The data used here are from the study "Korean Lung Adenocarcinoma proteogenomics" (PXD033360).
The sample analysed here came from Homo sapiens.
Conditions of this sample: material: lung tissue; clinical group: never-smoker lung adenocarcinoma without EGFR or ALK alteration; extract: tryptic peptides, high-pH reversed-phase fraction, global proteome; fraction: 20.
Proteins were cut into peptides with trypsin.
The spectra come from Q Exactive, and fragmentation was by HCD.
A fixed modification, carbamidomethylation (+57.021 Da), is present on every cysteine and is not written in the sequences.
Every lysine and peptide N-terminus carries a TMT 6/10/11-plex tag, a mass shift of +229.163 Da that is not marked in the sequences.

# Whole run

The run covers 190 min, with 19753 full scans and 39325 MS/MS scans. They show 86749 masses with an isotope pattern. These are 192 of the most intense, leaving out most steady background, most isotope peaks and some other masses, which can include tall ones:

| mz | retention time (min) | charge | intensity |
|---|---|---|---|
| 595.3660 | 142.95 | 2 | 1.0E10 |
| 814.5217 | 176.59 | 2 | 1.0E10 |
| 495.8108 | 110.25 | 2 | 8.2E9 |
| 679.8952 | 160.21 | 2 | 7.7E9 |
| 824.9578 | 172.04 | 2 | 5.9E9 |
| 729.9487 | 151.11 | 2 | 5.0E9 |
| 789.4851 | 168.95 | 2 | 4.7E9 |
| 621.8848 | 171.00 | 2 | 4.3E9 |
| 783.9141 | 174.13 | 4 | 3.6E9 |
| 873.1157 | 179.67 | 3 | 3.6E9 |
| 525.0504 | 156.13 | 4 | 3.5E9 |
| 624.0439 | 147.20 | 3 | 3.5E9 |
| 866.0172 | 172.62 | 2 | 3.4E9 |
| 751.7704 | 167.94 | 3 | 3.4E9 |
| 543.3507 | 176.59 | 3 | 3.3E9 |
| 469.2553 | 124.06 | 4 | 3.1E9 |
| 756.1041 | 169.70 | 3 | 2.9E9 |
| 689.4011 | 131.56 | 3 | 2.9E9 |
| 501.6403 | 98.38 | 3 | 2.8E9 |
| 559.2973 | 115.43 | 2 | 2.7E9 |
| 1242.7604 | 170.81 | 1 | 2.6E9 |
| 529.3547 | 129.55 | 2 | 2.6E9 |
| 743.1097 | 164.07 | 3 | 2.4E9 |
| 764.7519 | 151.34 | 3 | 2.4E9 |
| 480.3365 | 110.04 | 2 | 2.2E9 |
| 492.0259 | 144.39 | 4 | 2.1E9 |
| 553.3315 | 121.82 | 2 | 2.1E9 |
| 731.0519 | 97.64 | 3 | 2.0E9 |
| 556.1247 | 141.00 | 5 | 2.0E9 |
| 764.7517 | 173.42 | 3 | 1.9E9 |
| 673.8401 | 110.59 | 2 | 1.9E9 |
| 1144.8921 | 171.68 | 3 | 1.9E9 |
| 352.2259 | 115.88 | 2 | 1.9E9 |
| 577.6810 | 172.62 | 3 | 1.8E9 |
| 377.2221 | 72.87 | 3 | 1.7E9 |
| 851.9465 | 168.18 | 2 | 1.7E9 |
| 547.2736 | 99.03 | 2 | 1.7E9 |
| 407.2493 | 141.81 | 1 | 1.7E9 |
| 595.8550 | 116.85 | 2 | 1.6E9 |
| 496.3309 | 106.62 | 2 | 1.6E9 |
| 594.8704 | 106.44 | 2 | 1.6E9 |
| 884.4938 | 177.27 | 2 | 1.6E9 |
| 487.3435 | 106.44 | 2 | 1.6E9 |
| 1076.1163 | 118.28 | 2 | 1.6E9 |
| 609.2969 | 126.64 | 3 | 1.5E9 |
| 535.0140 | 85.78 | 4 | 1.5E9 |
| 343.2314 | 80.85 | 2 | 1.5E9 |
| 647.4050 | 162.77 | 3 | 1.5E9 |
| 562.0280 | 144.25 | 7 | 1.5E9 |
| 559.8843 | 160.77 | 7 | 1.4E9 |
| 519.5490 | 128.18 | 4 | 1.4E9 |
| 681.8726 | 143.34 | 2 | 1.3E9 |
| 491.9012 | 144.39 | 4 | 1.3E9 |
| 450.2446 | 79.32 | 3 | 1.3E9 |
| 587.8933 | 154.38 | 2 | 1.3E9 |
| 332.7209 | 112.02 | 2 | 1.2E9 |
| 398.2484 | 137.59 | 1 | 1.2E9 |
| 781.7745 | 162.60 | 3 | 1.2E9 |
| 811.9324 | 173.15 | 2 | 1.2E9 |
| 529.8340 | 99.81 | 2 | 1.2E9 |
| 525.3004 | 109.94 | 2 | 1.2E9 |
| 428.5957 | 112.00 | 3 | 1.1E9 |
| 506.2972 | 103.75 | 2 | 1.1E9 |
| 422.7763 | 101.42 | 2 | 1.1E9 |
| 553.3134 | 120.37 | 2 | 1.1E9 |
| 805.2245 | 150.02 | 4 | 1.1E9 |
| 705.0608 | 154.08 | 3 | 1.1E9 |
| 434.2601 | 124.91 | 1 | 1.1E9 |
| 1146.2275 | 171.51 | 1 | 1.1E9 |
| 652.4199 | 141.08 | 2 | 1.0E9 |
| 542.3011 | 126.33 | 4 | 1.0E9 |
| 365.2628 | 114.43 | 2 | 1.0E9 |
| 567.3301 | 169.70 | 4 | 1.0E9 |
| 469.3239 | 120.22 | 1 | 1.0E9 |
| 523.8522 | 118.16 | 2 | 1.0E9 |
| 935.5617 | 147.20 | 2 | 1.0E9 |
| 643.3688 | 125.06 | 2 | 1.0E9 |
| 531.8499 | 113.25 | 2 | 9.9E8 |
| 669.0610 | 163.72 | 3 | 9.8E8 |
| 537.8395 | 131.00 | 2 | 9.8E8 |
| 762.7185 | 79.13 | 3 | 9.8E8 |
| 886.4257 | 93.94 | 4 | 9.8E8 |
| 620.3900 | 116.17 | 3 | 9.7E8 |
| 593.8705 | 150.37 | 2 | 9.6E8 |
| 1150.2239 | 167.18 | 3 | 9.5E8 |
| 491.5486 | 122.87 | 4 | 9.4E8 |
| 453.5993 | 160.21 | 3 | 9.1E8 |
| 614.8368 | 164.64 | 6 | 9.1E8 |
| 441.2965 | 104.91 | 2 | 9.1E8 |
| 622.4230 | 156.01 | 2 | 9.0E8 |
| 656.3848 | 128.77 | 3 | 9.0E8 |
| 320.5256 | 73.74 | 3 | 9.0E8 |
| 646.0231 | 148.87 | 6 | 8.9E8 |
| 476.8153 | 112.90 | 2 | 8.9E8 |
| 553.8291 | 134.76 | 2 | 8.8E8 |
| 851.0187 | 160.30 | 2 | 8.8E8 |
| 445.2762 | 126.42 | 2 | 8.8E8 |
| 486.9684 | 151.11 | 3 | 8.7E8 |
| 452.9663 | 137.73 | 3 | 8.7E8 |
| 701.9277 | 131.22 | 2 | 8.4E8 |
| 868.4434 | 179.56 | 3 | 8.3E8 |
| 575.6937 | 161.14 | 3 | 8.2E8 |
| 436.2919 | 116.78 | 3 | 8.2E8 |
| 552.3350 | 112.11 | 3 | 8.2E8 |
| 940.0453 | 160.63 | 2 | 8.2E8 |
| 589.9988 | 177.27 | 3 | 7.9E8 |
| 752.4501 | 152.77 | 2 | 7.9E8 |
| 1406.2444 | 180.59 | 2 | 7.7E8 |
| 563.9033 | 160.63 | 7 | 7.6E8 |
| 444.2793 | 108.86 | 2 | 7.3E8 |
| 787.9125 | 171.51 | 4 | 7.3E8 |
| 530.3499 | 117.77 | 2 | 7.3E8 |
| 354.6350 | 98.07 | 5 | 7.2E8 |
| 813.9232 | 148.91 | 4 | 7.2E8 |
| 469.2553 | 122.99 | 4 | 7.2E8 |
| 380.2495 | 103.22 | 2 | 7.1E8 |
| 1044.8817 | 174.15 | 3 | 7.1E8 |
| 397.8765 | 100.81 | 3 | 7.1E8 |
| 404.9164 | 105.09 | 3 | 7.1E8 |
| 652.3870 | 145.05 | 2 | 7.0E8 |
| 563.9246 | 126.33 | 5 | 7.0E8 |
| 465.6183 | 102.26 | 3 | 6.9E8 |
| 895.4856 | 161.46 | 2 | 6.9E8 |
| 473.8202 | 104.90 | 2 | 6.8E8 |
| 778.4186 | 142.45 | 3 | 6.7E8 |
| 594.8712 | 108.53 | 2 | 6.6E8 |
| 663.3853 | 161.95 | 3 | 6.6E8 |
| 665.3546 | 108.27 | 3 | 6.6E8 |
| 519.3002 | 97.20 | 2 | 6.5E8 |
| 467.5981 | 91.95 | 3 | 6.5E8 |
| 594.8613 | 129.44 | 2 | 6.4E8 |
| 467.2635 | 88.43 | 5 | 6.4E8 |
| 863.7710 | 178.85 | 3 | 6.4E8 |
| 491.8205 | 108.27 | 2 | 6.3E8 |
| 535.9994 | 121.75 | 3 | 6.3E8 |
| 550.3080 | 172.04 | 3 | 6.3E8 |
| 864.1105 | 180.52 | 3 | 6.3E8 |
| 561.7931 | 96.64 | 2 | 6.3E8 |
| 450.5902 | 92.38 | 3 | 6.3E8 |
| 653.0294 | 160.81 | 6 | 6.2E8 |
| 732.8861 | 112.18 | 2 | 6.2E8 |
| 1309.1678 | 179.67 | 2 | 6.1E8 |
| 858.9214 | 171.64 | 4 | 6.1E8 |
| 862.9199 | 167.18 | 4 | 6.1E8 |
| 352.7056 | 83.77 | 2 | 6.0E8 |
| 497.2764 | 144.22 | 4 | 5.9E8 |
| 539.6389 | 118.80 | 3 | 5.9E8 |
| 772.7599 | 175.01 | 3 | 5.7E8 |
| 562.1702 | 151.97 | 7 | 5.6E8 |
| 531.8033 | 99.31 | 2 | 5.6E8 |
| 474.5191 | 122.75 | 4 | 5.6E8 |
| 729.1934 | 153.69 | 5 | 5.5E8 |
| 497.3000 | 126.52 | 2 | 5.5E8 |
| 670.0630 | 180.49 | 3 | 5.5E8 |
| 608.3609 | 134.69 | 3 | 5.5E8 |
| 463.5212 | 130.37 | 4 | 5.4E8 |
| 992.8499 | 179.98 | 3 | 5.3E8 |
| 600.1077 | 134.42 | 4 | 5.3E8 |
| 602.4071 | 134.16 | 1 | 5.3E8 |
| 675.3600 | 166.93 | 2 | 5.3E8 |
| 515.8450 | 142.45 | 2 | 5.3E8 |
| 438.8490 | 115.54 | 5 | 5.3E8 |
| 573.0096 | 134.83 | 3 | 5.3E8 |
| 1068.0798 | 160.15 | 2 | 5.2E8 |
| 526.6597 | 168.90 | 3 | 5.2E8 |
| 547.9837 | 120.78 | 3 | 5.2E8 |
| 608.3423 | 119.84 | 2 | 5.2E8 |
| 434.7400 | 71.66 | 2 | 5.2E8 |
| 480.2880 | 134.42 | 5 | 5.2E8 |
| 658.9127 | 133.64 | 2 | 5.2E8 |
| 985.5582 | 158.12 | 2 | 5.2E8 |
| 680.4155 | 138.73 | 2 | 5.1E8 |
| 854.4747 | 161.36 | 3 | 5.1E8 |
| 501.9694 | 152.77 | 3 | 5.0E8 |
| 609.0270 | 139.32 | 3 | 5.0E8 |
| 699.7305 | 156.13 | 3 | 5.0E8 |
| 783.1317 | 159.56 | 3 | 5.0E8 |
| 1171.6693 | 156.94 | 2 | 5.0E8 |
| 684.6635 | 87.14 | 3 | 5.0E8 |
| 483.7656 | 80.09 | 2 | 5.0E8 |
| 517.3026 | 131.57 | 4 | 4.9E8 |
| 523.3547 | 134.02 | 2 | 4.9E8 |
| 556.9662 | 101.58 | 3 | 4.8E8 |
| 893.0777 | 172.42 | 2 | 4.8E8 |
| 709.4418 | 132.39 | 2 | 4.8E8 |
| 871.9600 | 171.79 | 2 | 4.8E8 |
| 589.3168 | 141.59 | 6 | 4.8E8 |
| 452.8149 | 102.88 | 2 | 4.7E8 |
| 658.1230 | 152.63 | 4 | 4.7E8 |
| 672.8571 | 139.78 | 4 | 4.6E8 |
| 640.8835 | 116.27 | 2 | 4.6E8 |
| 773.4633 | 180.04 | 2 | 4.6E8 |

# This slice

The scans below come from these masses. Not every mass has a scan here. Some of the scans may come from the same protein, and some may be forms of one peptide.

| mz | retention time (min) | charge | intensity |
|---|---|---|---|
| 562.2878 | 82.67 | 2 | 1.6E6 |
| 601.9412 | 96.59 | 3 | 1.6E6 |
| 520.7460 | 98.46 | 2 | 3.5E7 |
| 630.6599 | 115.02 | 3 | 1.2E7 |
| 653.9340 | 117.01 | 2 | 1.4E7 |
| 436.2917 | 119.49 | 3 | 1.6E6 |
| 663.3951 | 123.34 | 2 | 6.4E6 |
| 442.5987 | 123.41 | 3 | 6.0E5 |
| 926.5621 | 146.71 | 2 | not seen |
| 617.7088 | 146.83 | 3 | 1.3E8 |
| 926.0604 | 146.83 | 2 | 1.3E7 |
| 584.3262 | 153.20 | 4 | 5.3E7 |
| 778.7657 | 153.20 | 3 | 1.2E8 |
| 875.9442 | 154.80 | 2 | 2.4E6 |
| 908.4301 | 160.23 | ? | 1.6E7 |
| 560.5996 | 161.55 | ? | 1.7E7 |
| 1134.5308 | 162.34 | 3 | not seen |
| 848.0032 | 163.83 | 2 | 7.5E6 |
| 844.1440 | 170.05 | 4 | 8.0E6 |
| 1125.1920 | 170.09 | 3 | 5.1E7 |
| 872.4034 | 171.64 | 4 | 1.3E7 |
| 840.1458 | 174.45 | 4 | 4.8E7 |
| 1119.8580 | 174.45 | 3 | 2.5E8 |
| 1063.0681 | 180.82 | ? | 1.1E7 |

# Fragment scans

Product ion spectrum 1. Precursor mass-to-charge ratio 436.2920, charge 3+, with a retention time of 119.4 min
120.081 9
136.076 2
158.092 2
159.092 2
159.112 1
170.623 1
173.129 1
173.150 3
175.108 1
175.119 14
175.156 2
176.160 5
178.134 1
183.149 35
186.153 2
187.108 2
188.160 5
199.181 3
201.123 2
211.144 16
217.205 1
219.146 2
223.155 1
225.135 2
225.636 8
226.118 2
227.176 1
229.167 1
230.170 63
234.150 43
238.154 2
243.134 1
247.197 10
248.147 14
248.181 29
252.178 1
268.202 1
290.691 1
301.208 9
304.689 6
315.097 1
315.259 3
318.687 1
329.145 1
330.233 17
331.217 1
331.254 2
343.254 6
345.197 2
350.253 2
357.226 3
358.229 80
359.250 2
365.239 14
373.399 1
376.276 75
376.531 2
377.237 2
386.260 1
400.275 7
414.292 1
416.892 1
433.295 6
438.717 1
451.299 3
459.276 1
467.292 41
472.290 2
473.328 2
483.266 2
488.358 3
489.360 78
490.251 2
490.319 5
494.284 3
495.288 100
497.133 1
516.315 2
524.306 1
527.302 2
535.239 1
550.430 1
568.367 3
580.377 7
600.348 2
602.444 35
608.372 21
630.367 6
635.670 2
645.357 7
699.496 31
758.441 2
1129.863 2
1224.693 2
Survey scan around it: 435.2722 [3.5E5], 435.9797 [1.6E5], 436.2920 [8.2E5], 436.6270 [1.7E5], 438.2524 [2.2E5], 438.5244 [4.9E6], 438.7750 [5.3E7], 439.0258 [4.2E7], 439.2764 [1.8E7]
Suggested sequence: QHLPLIK
Chance of being right: 99%
Peak identities: 495.288 [b2], 358.229 [b1], 489.360 [y2], 376.276 [y1], 230.170 [whole tag], 467.292 [a2], 602.444 [y3], 183.149 [internal LP-CO], 699.496 [y4], 608.372 [b3], 330.233 [a1], 211.144 [internal LP], 248.147 [b2++], 580.377 [a3], 304.689 [b3++], 199.181 [internal LI-CO], 350.253 [y4++], 359.250 [y1-NH3], 227.176 [internal LI]

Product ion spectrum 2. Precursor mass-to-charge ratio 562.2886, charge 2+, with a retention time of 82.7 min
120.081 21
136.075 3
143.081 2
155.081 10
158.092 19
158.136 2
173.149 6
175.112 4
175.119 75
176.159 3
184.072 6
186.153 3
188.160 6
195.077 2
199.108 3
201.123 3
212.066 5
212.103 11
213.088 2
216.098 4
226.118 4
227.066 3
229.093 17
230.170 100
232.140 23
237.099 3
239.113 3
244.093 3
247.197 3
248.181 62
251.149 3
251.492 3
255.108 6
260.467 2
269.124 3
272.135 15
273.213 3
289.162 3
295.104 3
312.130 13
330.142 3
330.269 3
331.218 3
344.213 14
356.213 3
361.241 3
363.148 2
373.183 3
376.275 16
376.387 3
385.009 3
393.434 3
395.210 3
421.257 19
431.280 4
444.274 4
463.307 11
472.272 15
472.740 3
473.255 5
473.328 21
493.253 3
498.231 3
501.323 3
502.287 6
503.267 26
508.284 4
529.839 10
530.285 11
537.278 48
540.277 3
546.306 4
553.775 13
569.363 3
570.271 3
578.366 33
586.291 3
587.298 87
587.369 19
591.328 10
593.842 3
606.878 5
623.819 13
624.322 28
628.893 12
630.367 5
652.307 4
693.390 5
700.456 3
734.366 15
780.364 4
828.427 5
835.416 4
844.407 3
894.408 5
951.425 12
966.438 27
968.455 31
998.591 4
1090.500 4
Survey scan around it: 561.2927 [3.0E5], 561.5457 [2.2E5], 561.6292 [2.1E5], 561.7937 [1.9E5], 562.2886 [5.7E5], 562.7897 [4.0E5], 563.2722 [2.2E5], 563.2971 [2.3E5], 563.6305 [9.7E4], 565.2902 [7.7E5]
Suggested sequence: NQDFTNR
Chance of being right: 98%
Peak identities: 230.170 [whole tag], 587.298 [b3], 175.119 [y1], 537.278 [y4], 120.081 [imm. F], 158.092 [y1-NH3], 472.272 [b2], 272.135 [y2-NH3], 734.366 [b4], 344.213 [b1], 553.775 [prec-NH3++], 835.416 [b5], 444.274 [a2], 780.364 [y6], 652.307 [y5], 289.162 [y2], 373.183 [y3-NH3], 570.271 [b3-NH3]

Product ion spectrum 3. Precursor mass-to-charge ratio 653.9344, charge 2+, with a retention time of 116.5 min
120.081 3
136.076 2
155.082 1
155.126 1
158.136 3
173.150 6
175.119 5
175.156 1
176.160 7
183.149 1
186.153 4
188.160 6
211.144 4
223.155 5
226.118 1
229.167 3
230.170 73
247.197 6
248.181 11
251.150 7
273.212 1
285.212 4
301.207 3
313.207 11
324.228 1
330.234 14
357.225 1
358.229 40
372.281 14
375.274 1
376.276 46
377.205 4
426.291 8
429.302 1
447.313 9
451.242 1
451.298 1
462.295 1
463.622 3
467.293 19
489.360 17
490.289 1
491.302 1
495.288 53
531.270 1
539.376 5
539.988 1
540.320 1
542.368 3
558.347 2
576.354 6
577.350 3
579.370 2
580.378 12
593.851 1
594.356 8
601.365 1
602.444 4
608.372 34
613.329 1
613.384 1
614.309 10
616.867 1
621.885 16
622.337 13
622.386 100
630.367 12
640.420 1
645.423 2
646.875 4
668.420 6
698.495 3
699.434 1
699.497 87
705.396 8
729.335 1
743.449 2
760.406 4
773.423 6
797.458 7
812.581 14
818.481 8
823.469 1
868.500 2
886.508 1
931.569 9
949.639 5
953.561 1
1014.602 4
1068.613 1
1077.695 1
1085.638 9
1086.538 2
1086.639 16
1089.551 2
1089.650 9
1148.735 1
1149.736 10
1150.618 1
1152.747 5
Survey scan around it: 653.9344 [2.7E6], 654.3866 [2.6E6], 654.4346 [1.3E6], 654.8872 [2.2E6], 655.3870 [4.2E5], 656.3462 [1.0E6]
Same neutral mass as scan 1, in a different charge state, but 3 min earlier. Recurring here: that scan's b1, b2, b3, y1, y2, y3 and y4.
Suggested sequence: QHLPLIK
Chance of being right: 98%
Peak identities: 699.497 [y4], 230.170 [whole tag], 495.288 [b2], 376.276 [y1], 358.229 [b1], 608.372 [b3], 467.293 [a2], 489.360 [y2], 330.234 [a1], 812.581 [y5], 580.378 [a3], 949.639 [y6], 602.444 [y3], 645.423 [prec-NH3++], 324.228 [internal LPL]

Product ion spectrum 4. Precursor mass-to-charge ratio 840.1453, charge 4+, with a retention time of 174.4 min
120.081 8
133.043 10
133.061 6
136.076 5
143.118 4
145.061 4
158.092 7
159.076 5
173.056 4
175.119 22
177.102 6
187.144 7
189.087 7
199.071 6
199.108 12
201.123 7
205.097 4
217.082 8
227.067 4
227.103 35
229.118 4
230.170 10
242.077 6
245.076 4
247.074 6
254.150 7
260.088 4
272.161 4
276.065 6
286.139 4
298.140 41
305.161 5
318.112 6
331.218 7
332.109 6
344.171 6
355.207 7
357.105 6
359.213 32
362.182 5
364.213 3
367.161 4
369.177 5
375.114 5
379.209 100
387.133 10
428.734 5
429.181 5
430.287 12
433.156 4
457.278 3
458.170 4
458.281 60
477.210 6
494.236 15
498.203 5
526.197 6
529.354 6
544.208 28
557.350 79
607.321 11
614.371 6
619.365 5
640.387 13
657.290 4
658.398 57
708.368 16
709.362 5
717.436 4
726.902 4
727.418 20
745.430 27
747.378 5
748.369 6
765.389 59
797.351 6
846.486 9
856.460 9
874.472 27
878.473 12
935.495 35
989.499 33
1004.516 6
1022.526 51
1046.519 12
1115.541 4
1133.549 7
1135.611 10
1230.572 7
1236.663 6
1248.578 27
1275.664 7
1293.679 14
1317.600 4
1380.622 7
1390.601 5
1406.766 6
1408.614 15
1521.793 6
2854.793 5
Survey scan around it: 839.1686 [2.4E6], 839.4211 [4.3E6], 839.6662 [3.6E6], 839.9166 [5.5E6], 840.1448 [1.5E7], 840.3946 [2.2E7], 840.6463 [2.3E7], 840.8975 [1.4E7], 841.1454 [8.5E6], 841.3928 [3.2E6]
Suggested sequence: EVVTSEDGSDCPEAMDLGTLSGIGTLDGFR
Chance of being right: 99%
Peak identities: 379.209 [y3], 557.350 [b3], 458.281 [b2], 765.389 [y7], 658.398 [b4], 1022.526 [y10], 298.140 [internal PEA], 935.495 [y9], 227.103 [internal PE], 989.499 [b7], 359.213 [b1], 544.208 [internal PEAMD], 874.472 [b6], 1248.578 [b10], 745.430 [b5], 175.119 [y1], 727.418 [b5-H2O], 708.368 [y6], 494.236 [y4], 1408.614 [b11], 1293.679 [y13], 640.387 [b4-H2O], 1046.519 [b8], 199.108 [internal PE-CO], 878.473 [y8], 430.287 [a2], 607.321 [y5], 230.170 [whole tag], 1135.611 [y11], 133.043 [imm. C(cam)], 387.133 [internal CPE], 856.460 [b6-H2O], 120.081 [imm. F], 217.082 [internal SE], 1275.664 [y13-H2O], 254.150 [internal LGT-H2O], 1133.549 [b9], 1380.622 [a11], 158.092 [y1-NH3], 201.123 [internal VT], 1230.572 [b10-H2O], 331.218 [a1], 189.087 [internal TS], 332.109 [internal SED], 199.071 [internal SE-H2O], 1004.516 [y10-H2O], 529.354 [a3], 1521.793 [y15], 1236.663 [y12], 247.074 [internal MD], 1406.766 [y14], 242.077 [internal DGS-H2O], 177.102 [internal GF-CO], 318.112 [internal AMD], 276.065 [internal DC], 748.369 [y7-NH3], 477.210 [y4-NH3], 159.076 [internal GT], 305.161 [y2-NH3], 375.114 [internal DGSD], 1390.601 [b11-H2O], 747.378 [y7-H2O], 429.181 [internal PEAM], 362.182 [y3-NH3], 272.161 [internal LGT], 227.067 [internal ED-H2O], 433.156 [internal TSED], 205.097 [internal GF], 286.139 [internal DLG], 717.436 [a5], 145.061 [internal GS], 657.290 [internal PEAMDL], 260.088 [internal DGS], 229.118 [internal DL], 245.076 [internal ED], 458.170 [internal CPEA], 1115.541 [b9-H2O], 173.056 [internal DG]

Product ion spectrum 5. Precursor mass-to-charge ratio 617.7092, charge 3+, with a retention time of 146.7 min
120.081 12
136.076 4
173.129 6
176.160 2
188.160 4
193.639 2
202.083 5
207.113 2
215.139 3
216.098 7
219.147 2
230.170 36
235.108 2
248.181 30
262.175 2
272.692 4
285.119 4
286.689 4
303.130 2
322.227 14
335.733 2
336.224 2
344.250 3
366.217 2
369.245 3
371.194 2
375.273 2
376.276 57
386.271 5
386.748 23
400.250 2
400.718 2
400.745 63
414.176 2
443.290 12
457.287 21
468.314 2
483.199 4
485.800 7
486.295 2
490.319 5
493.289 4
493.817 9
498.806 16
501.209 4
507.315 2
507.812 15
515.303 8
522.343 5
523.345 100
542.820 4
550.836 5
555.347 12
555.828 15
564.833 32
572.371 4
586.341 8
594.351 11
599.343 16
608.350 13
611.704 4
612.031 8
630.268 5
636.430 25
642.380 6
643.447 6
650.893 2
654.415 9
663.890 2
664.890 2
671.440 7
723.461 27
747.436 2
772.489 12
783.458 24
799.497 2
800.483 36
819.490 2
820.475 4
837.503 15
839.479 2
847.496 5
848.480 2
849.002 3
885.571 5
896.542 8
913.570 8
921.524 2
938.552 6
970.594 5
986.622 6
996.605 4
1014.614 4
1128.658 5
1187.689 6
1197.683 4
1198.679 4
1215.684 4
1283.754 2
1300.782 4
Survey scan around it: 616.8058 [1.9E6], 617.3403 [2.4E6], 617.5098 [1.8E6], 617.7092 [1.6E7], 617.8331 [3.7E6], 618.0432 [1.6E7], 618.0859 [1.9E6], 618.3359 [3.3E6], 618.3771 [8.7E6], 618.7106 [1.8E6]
Suggested sequence: RVSVELTNSLFK
Chance of being right: 99%
Peak identities: 523.345 [y2], 400.745 [b5++], 376.276 [y1], 230.170 [whole tag], 800.483 [b5], 564.833 [b8++], 723.461 [y4], 636.430 [y3], 783.458 [b5-NH3], 457.287 [b6++], 498.806 [b7-H2O++], 599.343 [b9-H2O++], 555.828 [b8-H2O++], 837.503 [y5], 507.812 [b7++], 608.350 [b9++], 120.081 [imm. F], 772.489 [a5], 555.347 [b3-NH3], 654.415 [b4-NH3], 913.570 [b6], 612.031 [prec-NH3+++], 896.542 [b6-NH3], 671.440 [b4], 216.098 [internal TN], 938.552 [y6], 643.447 [a4], 1187.689 [a9], 986.622 [a7], 885.571 [a6], 1128.658 [b8], 202.083 [internal NS], 386.271 [b1], 286.689 [b3++], 996.605 [b7-H2O], 285.119 [internal TNS-H2O], 572.371 [b3], 1198.679 [b9-H2O iso1], 1014.614 [b7], 1215.684 [b9], 1197.683 [b9-H2O], 820.475 [y5-NH3], 611.704 [prec-H2O+++], 215.139 [internal LT], 468.314 [b2-NH3], 262.175 [y2++], 303.130 [internal TNS], 193.639 [b1++], 336.224 [b4++], 819.490 [y5-H2O], 664.890 [b10++], 921.524 [y6-NH3]

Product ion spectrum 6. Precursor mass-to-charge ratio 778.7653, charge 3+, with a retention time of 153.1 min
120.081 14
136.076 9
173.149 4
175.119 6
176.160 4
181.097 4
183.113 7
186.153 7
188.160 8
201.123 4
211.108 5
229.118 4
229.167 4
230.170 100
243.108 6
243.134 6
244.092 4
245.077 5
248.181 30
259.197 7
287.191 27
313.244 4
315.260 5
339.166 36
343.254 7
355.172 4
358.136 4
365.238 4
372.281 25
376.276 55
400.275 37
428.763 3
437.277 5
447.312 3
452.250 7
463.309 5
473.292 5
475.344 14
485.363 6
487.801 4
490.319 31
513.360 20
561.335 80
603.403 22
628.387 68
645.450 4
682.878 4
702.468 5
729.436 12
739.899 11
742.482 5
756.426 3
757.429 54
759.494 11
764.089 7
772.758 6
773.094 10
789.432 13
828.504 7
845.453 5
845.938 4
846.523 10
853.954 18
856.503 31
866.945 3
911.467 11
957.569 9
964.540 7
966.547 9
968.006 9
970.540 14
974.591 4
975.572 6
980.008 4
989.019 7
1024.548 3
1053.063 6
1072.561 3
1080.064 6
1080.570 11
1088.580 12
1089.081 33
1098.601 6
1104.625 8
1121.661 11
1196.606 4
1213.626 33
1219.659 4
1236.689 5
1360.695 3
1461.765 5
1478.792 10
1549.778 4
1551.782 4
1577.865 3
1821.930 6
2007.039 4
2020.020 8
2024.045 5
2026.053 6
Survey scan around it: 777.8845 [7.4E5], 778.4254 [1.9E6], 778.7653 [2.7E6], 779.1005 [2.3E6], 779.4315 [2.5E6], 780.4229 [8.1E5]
Suggested sequence: GLIDEVNQDFTNRINK
Chance of being right: 99%
Peak identities: 230.170 [whole tag], 561.335 [y7++], 628.387 [b4], 376.276 [y1], 757.429 [b5], 400.275 [b2], 1213.626 [b9], 490.319 [y2], 856.503 [b6], 287.191 [b1], 372.281 [a2], 603.403 [y3], 513.360 [b3], 853.954 [y12++], 970.540 [b7], 120.081 [imm. F], 789.432 [y11++], 729.436 [a5], 739.899 [y10++], 1121.661 [y7], 911.467 [y13++], 773.094 [prec-NH3+++], 1478.792 [y10], 968.006 [y14++], 957.569 [y6-NH3], 1104.625 [y7-NH3], 828.504 [a6], 259.197 [a1], 772.758 [prec-H2O+++], 485.363 [a3], 1821.930 [y13], 1098.601 [b8], 243.108 [internal NQ], 473.292 [y2-NH3], 1236.689 [y8], 245.077 [internal DE], 742.482 [y4-NH3], 437.277 [y5++], 682.878 [y9++], 1196.606 [b9-NH3], 358.136 [internal NQD], 974.591 [y6], 980.008 [b15++], 229.118 [internal ID], 244.092 [internal QD], 1219.659 [y8-NH3], 201.123 [internal ID-CO], 487.801 [y6++], 1024.548 [y15++], 1577.865 [y11], 1360.695 [b10], 428.763 [y5-NH3++]

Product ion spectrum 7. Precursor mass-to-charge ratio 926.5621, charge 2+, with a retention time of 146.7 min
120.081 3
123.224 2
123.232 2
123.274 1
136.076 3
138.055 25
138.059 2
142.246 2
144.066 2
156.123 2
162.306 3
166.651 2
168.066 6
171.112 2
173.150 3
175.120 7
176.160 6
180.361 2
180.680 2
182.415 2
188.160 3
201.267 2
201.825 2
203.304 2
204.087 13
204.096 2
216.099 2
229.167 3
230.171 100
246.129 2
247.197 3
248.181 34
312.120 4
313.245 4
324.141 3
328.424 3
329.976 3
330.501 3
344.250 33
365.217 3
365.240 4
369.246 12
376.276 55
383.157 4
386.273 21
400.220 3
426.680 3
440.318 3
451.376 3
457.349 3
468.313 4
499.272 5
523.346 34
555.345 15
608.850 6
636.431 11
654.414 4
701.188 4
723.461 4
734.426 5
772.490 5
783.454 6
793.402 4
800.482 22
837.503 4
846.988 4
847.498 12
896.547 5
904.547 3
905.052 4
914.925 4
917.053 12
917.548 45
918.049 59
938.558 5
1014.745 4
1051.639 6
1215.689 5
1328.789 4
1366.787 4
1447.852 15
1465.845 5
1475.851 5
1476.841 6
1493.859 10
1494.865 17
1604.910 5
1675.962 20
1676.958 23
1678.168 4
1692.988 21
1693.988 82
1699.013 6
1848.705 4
Suggested sequence: RVSVELTNSLFK as its M+1 isotope
Chance of being right: 99%
Peak identities: 230.171 [whole tag], 918.049 [prec-NH3++ iso1], 376.276 [y1], 917.548 [prec-NH3++], 523.346 [y2], 800.482 [b5], 386.273 [b1], 1447.852 [y11-H2O], 555.345 [b3-NH3], 917.053 [prec-H2O++], 636.431 [y3], 1476.841 [b11 iso1], 1051.639 [y7], 783.454 [b5-NH3], 1475.851 [b11], 1465.845 [y11], 772.490 [a5], 938.558 [y6], 1215.689 [b9], 896.547 [b6-NH3], 468.313 [b2-NH3], 723.461 [y4], 1366.787 [y10], 654.414 [b4-NH3], 1328.789 [b10], 837.503 [y5], 120.081 [imm. F], 457.349 [a2]

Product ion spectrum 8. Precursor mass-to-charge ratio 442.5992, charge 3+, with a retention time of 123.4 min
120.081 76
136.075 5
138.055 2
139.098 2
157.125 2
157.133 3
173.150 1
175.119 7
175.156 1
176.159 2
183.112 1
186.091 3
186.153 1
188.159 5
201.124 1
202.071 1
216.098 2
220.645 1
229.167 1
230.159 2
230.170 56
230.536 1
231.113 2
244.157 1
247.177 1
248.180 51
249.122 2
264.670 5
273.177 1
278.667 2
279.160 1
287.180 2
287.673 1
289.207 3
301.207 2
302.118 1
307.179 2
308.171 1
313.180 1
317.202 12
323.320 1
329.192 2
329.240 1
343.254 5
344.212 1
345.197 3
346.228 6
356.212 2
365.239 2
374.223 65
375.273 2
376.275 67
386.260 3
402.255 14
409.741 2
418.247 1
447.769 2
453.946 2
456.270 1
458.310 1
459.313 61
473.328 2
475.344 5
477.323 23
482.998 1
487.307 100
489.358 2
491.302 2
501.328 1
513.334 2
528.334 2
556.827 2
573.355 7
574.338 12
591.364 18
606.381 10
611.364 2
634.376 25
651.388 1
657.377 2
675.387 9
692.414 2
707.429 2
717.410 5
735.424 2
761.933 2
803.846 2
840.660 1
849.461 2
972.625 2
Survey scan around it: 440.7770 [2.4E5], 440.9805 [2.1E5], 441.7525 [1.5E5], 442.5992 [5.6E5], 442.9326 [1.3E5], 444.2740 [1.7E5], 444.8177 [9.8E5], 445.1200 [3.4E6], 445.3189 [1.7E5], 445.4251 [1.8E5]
Suggested sequence: SGIFTNTK
Chance of being right: 99%
Peak identities: 487.307 [b3], 120.081 [imm. F], 376.275 [y1], 374.223 [b2], 459.313 [a3], 230.170 [whole tag], 634.376 [b4], 477.323 [y2], 591.364 [y3], 574.338 [y3-NH3], 317.202 [b1], 606.381 [a4], 675.387 [y4-NH3], 573.355 [y3-H2O], 346.228 [a2], 717.410 [b5-H2O], 289.207 [a1], 230.159 [y2-H2O++], 707.429 [a5], 287.180 [y3-H2O++], 356.212 [b2-H2O], 849.461 [b6], 216.098 [internal TN], 692.414 [y4], 249.122 [internal FT], 231.113 [internal FT-H2O], 735.424 [b5], 287.673 [y3-NH3++]

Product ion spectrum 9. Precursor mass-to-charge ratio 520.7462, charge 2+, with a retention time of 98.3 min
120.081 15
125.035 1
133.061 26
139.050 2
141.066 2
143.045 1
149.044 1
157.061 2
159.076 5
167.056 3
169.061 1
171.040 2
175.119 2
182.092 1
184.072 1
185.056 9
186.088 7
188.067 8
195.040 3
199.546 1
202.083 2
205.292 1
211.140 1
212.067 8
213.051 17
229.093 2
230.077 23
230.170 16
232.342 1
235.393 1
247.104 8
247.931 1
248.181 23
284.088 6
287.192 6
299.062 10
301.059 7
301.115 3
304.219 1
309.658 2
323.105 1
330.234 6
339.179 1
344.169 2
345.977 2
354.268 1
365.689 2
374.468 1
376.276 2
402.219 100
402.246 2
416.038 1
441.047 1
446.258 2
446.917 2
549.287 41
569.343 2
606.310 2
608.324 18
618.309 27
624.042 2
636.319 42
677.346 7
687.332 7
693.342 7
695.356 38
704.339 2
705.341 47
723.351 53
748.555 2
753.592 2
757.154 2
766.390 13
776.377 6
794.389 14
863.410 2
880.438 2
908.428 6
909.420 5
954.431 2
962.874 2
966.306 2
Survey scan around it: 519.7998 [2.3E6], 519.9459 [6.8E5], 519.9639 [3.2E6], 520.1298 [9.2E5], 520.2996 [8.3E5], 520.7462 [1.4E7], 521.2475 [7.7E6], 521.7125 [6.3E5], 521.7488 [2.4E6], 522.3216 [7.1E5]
Suggested sequence: GDFSSANN
Chance of being right: 99%
Peak identities: 402.219 [b2], 723.351 [b5], 705.341 [b5-H2O], 636.319 [b4], 549.287 [b3], 695.356 [a5], 618.309 [b4-H2O], 133.061 [y1], 230.077 [y2-NH3], 608.324 [a4], 230.170 [whole tag], 120.081 [imm. F], 794.389 [b6], 766.390 [a6], 247.104 [y2], 186.088 [internal AN], 287.192 [b1], 776.377 [b6-H2O], 908.428 [b7], 159.076 [internal SA], 301.115 [y3-NH3], 880.438 [a7], 141.066 [internal SA-H2O], 229.093 [y2-H2O]

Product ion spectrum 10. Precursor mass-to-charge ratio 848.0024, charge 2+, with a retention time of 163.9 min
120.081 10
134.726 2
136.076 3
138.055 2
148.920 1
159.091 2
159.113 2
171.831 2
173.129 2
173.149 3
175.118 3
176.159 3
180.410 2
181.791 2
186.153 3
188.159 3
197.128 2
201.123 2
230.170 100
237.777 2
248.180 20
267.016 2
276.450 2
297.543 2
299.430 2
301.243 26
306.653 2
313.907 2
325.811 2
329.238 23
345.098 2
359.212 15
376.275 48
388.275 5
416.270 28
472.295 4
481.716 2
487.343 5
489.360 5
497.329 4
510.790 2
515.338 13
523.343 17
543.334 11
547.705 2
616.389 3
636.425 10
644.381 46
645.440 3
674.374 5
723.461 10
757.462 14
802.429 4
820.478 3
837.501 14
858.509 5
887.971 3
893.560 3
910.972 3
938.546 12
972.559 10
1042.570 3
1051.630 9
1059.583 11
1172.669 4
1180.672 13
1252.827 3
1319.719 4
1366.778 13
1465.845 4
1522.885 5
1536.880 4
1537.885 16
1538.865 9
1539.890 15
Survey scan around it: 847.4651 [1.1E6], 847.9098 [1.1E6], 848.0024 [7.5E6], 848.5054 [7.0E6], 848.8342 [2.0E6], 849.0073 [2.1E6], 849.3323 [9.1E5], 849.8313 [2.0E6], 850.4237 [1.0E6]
Relative to scan 5, the neutral mass is about 156.12 Da lighter. Recurring here: scan 5's y1, y2, y3, y4, y5 and y6. Shifted by that mass: that scan's b5 to 644.381 (b4 here), b6 to 757.462 (b5 here), b7 to 858.509 (b6 here), b8 to 972.559 (b7 here), b9 to 1059.583 (b8 here).
Suggested sequence: VSVELTNSLFK
Chance of being right: 90%
Peak identities: 230.170 [whole tag], 376.275 [y1], 644.381 [b4], 416.270 [b2], 301.243 [a1], 329.238 [b1], 523.343 [y2], 757.462 [b5], 837.501 [y5], 1180.672 [y8], 1366.778 [y10], 515.338 [b3], 938.546 [y6], 1059.583 [b8], 120.081 [imm. F], 636.425 [y3], 972.559 [b7], 723.461 [y4], 1051.630 [y7], 388.275 [a2], 858.509 [b6], 487.343 [a3], 497.329 [b3-H2O], 1172.669 [b9], 616.389 [a4], 820.478 [y5-NH3], 1042.570 [b8-NH3], 173.129 [internal SL-CO], 201.123 [internal SL]

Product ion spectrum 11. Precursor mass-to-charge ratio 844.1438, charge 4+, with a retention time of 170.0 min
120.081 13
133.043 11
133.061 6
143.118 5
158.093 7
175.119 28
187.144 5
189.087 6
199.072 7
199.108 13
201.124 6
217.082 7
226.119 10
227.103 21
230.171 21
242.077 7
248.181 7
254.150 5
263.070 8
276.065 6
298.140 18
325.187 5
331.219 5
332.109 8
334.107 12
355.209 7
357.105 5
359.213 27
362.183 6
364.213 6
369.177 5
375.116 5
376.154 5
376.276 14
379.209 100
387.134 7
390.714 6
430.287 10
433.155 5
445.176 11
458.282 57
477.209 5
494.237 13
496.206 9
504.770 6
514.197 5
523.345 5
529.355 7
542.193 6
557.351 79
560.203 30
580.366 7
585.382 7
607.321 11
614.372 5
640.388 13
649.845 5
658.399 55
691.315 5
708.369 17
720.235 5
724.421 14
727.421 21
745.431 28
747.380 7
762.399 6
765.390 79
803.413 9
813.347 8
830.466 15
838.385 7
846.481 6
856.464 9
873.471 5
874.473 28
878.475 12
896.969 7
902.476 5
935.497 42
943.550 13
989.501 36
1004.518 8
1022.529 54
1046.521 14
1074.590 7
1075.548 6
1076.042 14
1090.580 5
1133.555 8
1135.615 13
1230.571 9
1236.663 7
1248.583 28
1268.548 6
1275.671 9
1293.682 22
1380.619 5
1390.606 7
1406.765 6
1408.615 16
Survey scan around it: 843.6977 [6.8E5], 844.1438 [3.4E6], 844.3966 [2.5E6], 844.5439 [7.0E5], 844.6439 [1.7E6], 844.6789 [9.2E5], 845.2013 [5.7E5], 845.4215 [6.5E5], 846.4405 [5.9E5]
Compared with scan 4, this peptide measures about 15.99 Da heavier. Recurring here: that scan's y7, y8, y9, y10, y11, y12, y13 and y14.
Suggested sequence: EVVTSEDGSDCPEAM[+15.9949]DLGTLSGIGTLDGFR
Chance of being right: 99%
Peak identities: 379.209 [y3], 765.390 [y7], 557.351 [b3], 458.282 [b2], 658.399 [b4], 1022.529 [y10], 935.497 [y9], 989.501 [b7], 560.203 [internal PEAM[+15.9949]D], 1248.583 [b10], 874.473 [b6], 175.119 [y1], 745.431 [b5], 359.213 [b1], 1293.682 [y13], 227.103 [internal PE], 727.421 [b5-H2O], 230.171 [whole tag], 298.140 [internal PEA], 708.369 [y6], 1408.615 [b11], 1046.521 [b8], 640.388 [b4-H2O], 120.081 [imm. F], 494.237 [y4], 199.108 [internal PE-CO], 1135.615 [y11], 878.475 [y8], 334.107 [internal AM[+15.9949]D], 445.176 [internal PEAM[+15.9949]], 607.321 [y5], 133.043 [imm. C(cam)], 430.287 [a2], 1275.671 [y13-H2O], 1230.571 [b10-H2O], 856.464 [b6-H2O], 1133.555 [b9], 263.070 [internal M[+15.9949]D], 1004.518 [y10-H2O], 332.109 [internal SED], 158.093 [y1-NH3], 387.134 [internal CPE], 747.380 [y7-H2O], 199.072 [internal SE-H2O], 217.082 [internal SE], 529.355 [a3], 1390.606 [b11-H2O], 1236.663 [y12], 189.087 [internal TS], 201.124 [internal VT], 362.183 [y3-NH3], 846.481 [a6], 1406.765 [y14], 276.065 [internal DC], 331.219 [a1], 1380.619 [a11], 433.155 [internal TSED], 375.116 [internal DGSD], 477.209 [y4-NH3], 376.154 [internal M[+15.9949]DL]

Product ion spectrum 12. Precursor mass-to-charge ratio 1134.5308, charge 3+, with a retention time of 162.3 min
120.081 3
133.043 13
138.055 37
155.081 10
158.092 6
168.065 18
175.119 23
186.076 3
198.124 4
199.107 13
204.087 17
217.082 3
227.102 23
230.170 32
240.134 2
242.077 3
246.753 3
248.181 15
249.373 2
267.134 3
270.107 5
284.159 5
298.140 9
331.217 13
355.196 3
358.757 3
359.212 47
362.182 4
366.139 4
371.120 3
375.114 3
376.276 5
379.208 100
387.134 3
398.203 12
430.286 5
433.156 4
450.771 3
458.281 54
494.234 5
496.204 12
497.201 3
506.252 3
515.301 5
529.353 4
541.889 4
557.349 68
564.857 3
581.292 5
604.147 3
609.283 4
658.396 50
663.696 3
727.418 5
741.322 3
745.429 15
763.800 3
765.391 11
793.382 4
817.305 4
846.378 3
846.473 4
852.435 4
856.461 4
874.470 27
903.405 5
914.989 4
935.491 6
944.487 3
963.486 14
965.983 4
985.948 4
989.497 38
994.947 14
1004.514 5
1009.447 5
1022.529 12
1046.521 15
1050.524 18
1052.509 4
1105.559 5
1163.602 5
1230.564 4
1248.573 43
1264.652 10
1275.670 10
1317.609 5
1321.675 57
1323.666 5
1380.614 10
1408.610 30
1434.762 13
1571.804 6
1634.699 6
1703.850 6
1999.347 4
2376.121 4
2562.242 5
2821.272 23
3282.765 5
Compared with scan 11, this peptide measures about 28.02 Da heavier. The peaks in common include that scan's b6, b7, b8, b10, b11, y1, y3 and y4. Shifted by that mass: scan 11's y14 to 1434.762.
Suggested sequence: EVVTSEDGSDCPEAM[+15.9949]DLGTLSGIGT[+27.9949]LDGFR
Chance of being right: 60%
Lower-ranked matches: EVVTSEDGSDCPEAM[+15.9949]DLGTLS[+27.9949]GIGTLDGFR, 25%
Localization is not certain.
Peak identities for the leading candidate: 379.208 [y3], 557.349 [b3], 1321.675 [y13], 458.281 [b2], 658.396 [b4], 359.212 [b1], 1248.573 [b10], 989.497 [b7], 230.170 [whole tag], 1408.610 [b11], 874.470 [b6], 227.102 [internal PE], 175.119 [y1], 1050.524 [y10], 745.429 [b5], 1046.521 [b8], 963.486 [y9], 1434.762 [y14], 133.043 [imm. C(cam)], 331.217 [a1], 199.107 [internal PE-CO], 1380.614 [a11], 1264.652 [y12], 298.140 [internal PEA], 1703.850 [y17-CH4SO], 158.092 [y1-NH3], 1634.699 [b13], 727.418 [b5-H2O], 494.234 [y4], 1163.602 [y11], 430.286 [a2], 433.156 [internal TSED], 529.353 [a3], 362.182 [y3-NH3], 793.382 [y7], 856.461 [b6-H2O], 1230.564 [b10-H2O], 846.473 [a6], 375.114 [internal DGSD], 217.082 [internal SE], 120.081 [imm. F], 387.134 [internal CPE]

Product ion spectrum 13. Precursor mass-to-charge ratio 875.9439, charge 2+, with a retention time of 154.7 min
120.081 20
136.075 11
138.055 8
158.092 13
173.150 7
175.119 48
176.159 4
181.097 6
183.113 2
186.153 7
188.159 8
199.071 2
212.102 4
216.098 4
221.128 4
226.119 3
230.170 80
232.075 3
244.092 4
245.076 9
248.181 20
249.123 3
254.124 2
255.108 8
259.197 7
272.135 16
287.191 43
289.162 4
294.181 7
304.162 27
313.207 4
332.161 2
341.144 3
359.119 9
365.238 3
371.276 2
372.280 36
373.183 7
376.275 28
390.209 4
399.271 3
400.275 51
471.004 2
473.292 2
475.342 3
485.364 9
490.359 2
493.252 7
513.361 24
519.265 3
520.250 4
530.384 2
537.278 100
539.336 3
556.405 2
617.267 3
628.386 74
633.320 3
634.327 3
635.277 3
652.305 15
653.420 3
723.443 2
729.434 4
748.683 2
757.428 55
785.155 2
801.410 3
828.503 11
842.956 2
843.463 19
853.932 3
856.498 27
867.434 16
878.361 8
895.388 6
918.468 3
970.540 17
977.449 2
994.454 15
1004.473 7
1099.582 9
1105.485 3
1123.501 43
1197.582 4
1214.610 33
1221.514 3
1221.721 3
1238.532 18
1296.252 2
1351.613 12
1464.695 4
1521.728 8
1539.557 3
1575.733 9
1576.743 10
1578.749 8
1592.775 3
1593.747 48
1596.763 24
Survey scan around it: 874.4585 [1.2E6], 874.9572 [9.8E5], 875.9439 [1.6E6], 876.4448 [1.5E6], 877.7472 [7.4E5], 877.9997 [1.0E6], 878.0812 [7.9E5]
Relative to scan 6, the neutral mass is about 583.40 Da lighter. The peaks in common include that scan's b1, b2, b3, b4, b5, b6 and b7. Shifted by that mass: that scan's y10 to 895.388 (y7 here), y11 to 994.454 (y8 here), y13 to 1238.532 (y10 here).
Suggested sequence: GLIDEVNQ[+0.9840]DFTNR
Chance of being right: 99%
Peak identities: 537.278 [y4], 230.170 [whole tag], 628.386 [b4], 757.428 [b5], 400.275 [b2], 175.119 [y1], 1123.501 [y9], 287.191 [b1], 372.280 [a2], 1214.610 [b9], 856.498 [b6], 513.361 [b3], 120.081 [imm. F], 1238.532 [y10], 970.540 [b7], 272.135 [y2-NH3], 867.434 [prec-NH3++], 652.305 [y5], 994.454 [y8], 158.092 [y1-NH3], 1351.613 [y11], 828.503 [a6], 359.119 [internal NQ[+0.9840]D], 1099.582 [b8], 485.364 [a3], 245.076 [internal DE], 878.361 [y7-NH3], 373.183 [y3-NH3], 259.197 [a1], 895.388 [y7], 729.434 [a5], 216.098 [internal TN], 1464.695 [y12], 221.128 [internal FT-CO], 390.209 [y3], 520.250 [y4-NH3], 289.162 [y2], 244.092 [internal NQ[+0.9840]], 1197.582 [b9-NH3], 1105.485 [y9-H2O], 635.277 [y5-NH3], 249.123 [internal FT], 519.265 [y4-H2O]

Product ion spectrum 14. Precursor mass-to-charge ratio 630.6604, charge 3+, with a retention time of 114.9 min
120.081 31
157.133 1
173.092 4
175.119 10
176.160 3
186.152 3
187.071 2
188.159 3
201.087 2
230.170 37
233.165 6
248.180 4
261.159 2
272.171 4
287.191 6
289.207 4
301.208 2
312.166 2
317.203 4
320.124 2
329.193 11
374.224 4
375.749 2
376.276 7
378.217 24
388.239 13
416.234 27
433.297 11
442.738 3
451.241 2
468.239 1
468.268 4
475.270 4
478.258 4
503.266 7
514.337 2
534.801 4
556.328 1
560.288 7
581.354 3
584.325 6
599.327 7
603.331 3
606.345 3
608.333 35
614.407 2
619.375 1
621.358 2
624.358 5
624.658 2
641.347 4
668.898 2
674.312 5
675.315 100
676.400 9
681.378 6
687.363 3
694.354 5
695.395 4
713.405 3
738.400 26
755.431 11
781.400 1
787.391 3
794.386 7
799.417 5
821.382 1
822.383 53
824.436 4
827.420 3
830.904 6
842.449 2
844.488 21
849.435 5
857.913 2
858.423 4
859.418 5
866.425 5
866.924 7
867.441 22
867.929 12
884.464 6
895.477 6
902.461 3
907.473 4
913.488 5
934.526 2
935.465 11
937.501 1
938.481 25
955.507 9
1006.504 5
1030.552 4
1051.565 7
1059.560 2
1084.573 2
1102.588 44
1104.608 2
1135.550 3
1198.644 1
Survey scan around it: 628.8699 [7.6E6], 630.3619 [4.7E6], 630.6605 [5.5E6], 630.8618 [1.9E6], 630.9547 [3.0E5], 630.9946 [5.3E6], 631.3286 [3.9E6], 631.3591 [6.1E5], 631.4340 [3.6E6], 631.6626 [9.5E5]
Suggested sequence: SGEGDFLAEGGGVRGPR
Chance of being right: 99%
Peak identities: 675.315 [b5], 822.383 [b6], 230.170 [whole tag], 608.333 [y12++], 120.081 [imm. F], 738.400 [y8-NH3], 938.481 [y10-NH3], 378.217 [y8++], 867.441 [y9-NH3], 755.431 [y8], 329.193 [y3], 935.465 [b7], 175.119 [y1], 955.507 [y10], 560.288 [b4], 503.266 [b3], 794.386 [a6], 1051.565 [y11-NH3], 599.327 [y12-H2O++], 884.464 [y9], 233.165 [internal FL-CO], 681.378 [y7-NH3], 624.358 [y6-NH3], 1006.504 [b8], 694.354 [y14++], 478.258 [y10++], 858.423 [b16++], 468.268 [y4-NH3], 317.203 [b1], 173.092 [internal AE-CO], 534.801 [y11++], 289.207 [a1], 475.270 [a3], 907.473 [a7], 374.224 [b2], 272.171 [y2], 442.738 [y9++], 1135.550 [b9], 787.391 [y16++], 187.071 [internal GE], 201.087 [internal AE], 320.124 [internal GDF], 312.166 [y3-NH3], 261.159 [internal FL], 624.658 [prec-H2O+++], 781.400 [b14++], 937.501 [y10-H2O]

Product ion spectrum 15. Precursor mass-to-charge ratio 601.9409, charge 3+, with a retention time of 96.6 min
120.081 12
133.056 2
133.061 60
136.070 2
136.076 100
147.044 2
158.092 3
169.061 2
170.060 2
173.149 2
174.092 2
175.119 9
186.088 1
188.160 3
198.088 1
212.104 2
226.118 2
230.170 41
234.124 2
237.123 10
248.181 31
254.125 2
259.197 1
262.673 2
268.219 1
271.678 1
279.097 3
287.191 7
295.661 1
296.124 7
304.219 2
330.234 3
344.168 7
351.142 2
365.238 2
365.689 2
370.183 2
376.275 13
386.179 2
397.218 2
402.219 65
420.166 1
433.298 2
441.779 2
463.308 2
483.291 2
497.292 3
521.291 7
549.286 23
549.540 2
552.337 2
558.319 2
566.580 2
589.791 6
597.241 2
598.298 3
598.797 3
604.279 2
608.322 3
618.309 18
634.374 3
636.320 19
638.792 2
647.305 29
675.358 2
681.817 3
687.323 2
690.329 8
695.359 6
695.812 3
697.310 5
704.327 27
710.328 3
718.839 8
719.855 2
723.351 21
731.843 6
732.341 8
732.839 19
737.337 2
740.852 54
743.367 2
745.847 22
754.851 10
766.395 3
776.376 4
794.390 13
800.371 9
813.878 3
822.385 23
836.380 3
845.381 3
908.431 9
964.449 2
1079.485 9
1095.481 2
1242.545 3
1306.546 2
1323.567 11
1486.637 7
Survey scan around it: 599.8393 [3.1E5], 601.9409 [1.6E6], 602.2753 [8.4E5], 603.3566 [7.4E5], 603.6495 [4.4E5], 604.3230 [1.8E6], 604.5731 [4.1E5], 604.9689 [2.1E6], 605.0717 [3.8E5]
Against scan 9, the neutral mass is about 763.32 Da heavier. The peaks in common include that scan's b1, b2, b3, b4, b5, b6, b7 and y1.
Suggested sequence: GDFSSANNRDNTYN
Chance of being right: 99%
Peak identities: 136.076 [imm. Y], 402.219 [b2], 133.061 [y1], 230.170 [whole tag], 647.305 [b10++], 704.327 [b11++], 549.286 [b3], 745.847 [b12-H2O++], 723.351 [b5], 636.320 [b4], 618.309 [b4-H2O], 794.390 [b6], 120.081 [imm. F], 754.851 [b12++], 908.431 [b7], 287.191 [b1], 521.291 [a3], 296.124 [y2], 695.359 [a5], 589.791 [b9++], 776.376 [b6-H2O], 279.097 [y2-NH3], 695.812 [b11-NH3++], 608.322 [a4], 766.395 [a6], 836.380 [b13++], 158.092 [internal AN-CO], 638.792 [b10-NH3++], 386.179 [internal NRD], 186.088 [internal AN], 259.197 [a1]

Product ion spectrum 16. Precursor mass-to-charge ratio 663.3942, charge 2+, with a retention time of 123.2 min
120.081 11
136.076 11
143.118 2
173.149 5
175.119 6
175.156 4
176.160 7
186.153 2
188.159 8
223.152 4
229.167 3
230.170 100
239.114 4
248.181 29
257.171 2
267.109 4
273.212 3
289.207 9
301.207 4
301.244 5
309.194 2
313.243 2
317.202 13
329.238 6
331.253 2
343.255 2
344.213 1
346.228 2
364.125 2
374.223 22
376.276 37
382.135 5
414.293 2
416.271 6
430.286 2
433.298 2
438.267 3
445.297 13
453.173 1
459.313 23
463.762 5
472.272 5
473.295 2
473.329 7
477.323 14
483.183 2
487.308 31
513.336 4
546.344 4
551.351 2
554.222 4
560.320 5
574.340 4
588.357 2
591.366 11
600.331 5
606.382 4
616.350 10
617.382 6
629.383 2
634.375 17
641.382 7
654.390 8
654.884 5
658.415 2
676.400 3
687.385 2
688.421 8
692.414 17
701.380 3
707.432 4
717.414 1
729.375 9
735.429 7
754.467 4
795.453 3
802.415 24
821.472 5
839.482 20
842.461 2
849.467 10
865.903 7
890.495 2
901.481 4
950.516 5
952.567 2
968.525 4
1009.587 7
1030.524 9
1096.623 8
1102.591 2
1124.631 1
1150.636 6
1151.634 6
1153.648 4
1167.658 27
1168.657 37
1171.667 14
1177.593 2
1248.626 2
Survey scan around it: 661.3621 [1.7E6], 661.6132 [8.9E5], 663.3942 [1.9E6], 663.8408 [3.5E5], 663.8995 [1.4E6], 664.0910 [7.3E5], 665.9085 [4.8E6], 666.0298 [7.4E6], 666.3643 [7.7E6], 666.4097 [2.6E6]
The same neutral mass as scan 8, at another charge and at about the same time. Shared peaks include scan 8's b3, b4, b5, b6, y1, y2, y3 and y4.
Suggested sequence: SGIFTNTK
Chance of being right: 99%
Peak identities: 230.170 [whole tag], 376.276 [y1], 487.308 [b3], 459.313 [a3], 374.223 [b2], 839.482 [y5], 634.375 [b4], 692.414 [y4], 477.323 [y2], 317.202 [b1], 591.366 [y3], 120.081 [imm. F], 849.467 [b6], 289.207 [a1], 654.390 [prec-H2O++], 1009.587 [y7], 735.429 [b5], 950.516 [b7], 654.884 [prec-NH3++], 821.472 [y5-H2O], 574.340 [y3-NH3], 606.382 [a4], 707.432 [a5], 346.228 [a2], 952.567 [y6], 717.414 [b5-H2O]

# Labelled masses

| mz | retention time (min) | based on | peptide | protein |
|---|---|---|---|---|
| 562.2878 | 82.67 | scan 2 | NQDFTNR | FGA |
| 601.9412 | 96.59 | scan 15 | GDFSSANNRDNTYN | FGA |
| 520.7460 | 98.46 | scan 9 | GDFSSANN | FGA |
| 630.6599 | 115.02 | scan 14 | SGEGDFLAEGGGVRGPR | FGA |
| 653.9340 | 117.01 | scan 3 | QHLPLIK | FGA |
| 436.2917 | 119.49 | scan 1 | QHLPLIK | FGA |
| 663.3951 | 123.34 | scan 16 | SGIFTNTK | FGA |
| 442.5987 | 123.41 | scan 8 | SGIFTNTK | FGA |
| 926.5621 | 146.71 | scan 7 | RVSVELTNSLFK as its M+1 isotope | JUP |
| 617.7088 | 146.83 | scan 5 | RVSVELTNSLFK | JUP |
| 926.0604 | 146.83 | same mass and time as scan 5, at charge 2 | RVSVELTNSLFK | JUP |
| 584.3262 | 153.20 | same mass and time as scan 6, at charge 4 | GLIDEVNQDFTNRINK | FGA |
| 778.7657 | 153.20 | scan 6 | GLIDEVNQDFTNRINK | FGA |
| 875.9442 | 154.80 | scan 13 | GLIDEVNQ[+0.9840]DFTNR | FGA |
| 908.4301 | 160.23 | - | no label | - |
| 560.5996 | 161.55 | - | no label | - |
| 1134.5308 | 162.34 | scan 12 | EVVTSEDGSDCPEAM[+15.9949]DLGTLSGIGT[+27.9949]LDGFR (uncertain) | FGA, if the peptide is right |
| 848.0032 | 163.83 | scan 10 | VSVELTNSLFK | JUP |
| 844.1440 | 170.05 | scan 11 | EVVTSEDGSDCPEAM[+15.9949]DLGTLSGIGTLDGFR | FGA |
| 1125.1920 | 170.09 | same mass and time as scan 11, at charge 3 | EVVTSEDGSDCPEAM[+15.9949]DLGTLSGIGTLDGFR | FGA |
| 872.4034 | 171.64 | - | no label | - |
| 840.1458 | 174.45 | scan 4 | EVVTSEDGSDCPEAMDLGTLSGIGTLDGFR | FGA |
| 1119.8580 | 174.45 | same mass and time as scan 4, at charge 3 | EVVTSEDGSDCPEAMDLGTLSGIGTLDGFR | FGA |
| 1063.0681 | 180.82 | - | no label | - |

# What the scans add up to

- Scans 1, 2, 3, 4, 6, 8, 9, 11, 13, 14, 15 and 16: 9 peptides of Fibrinogen alpha chain (FGA, P02671). These scans cover residues 22-38, 72-87, 115-128, 219-225, 481-510 and 551-558 of its 866 residues. Scan 12 may belong here too.
- Scans 5, 7 and 10: 2 peptides of Junction plakoglobin (JUP, P14923). These scans cover residues 663-674 of its 745 residues.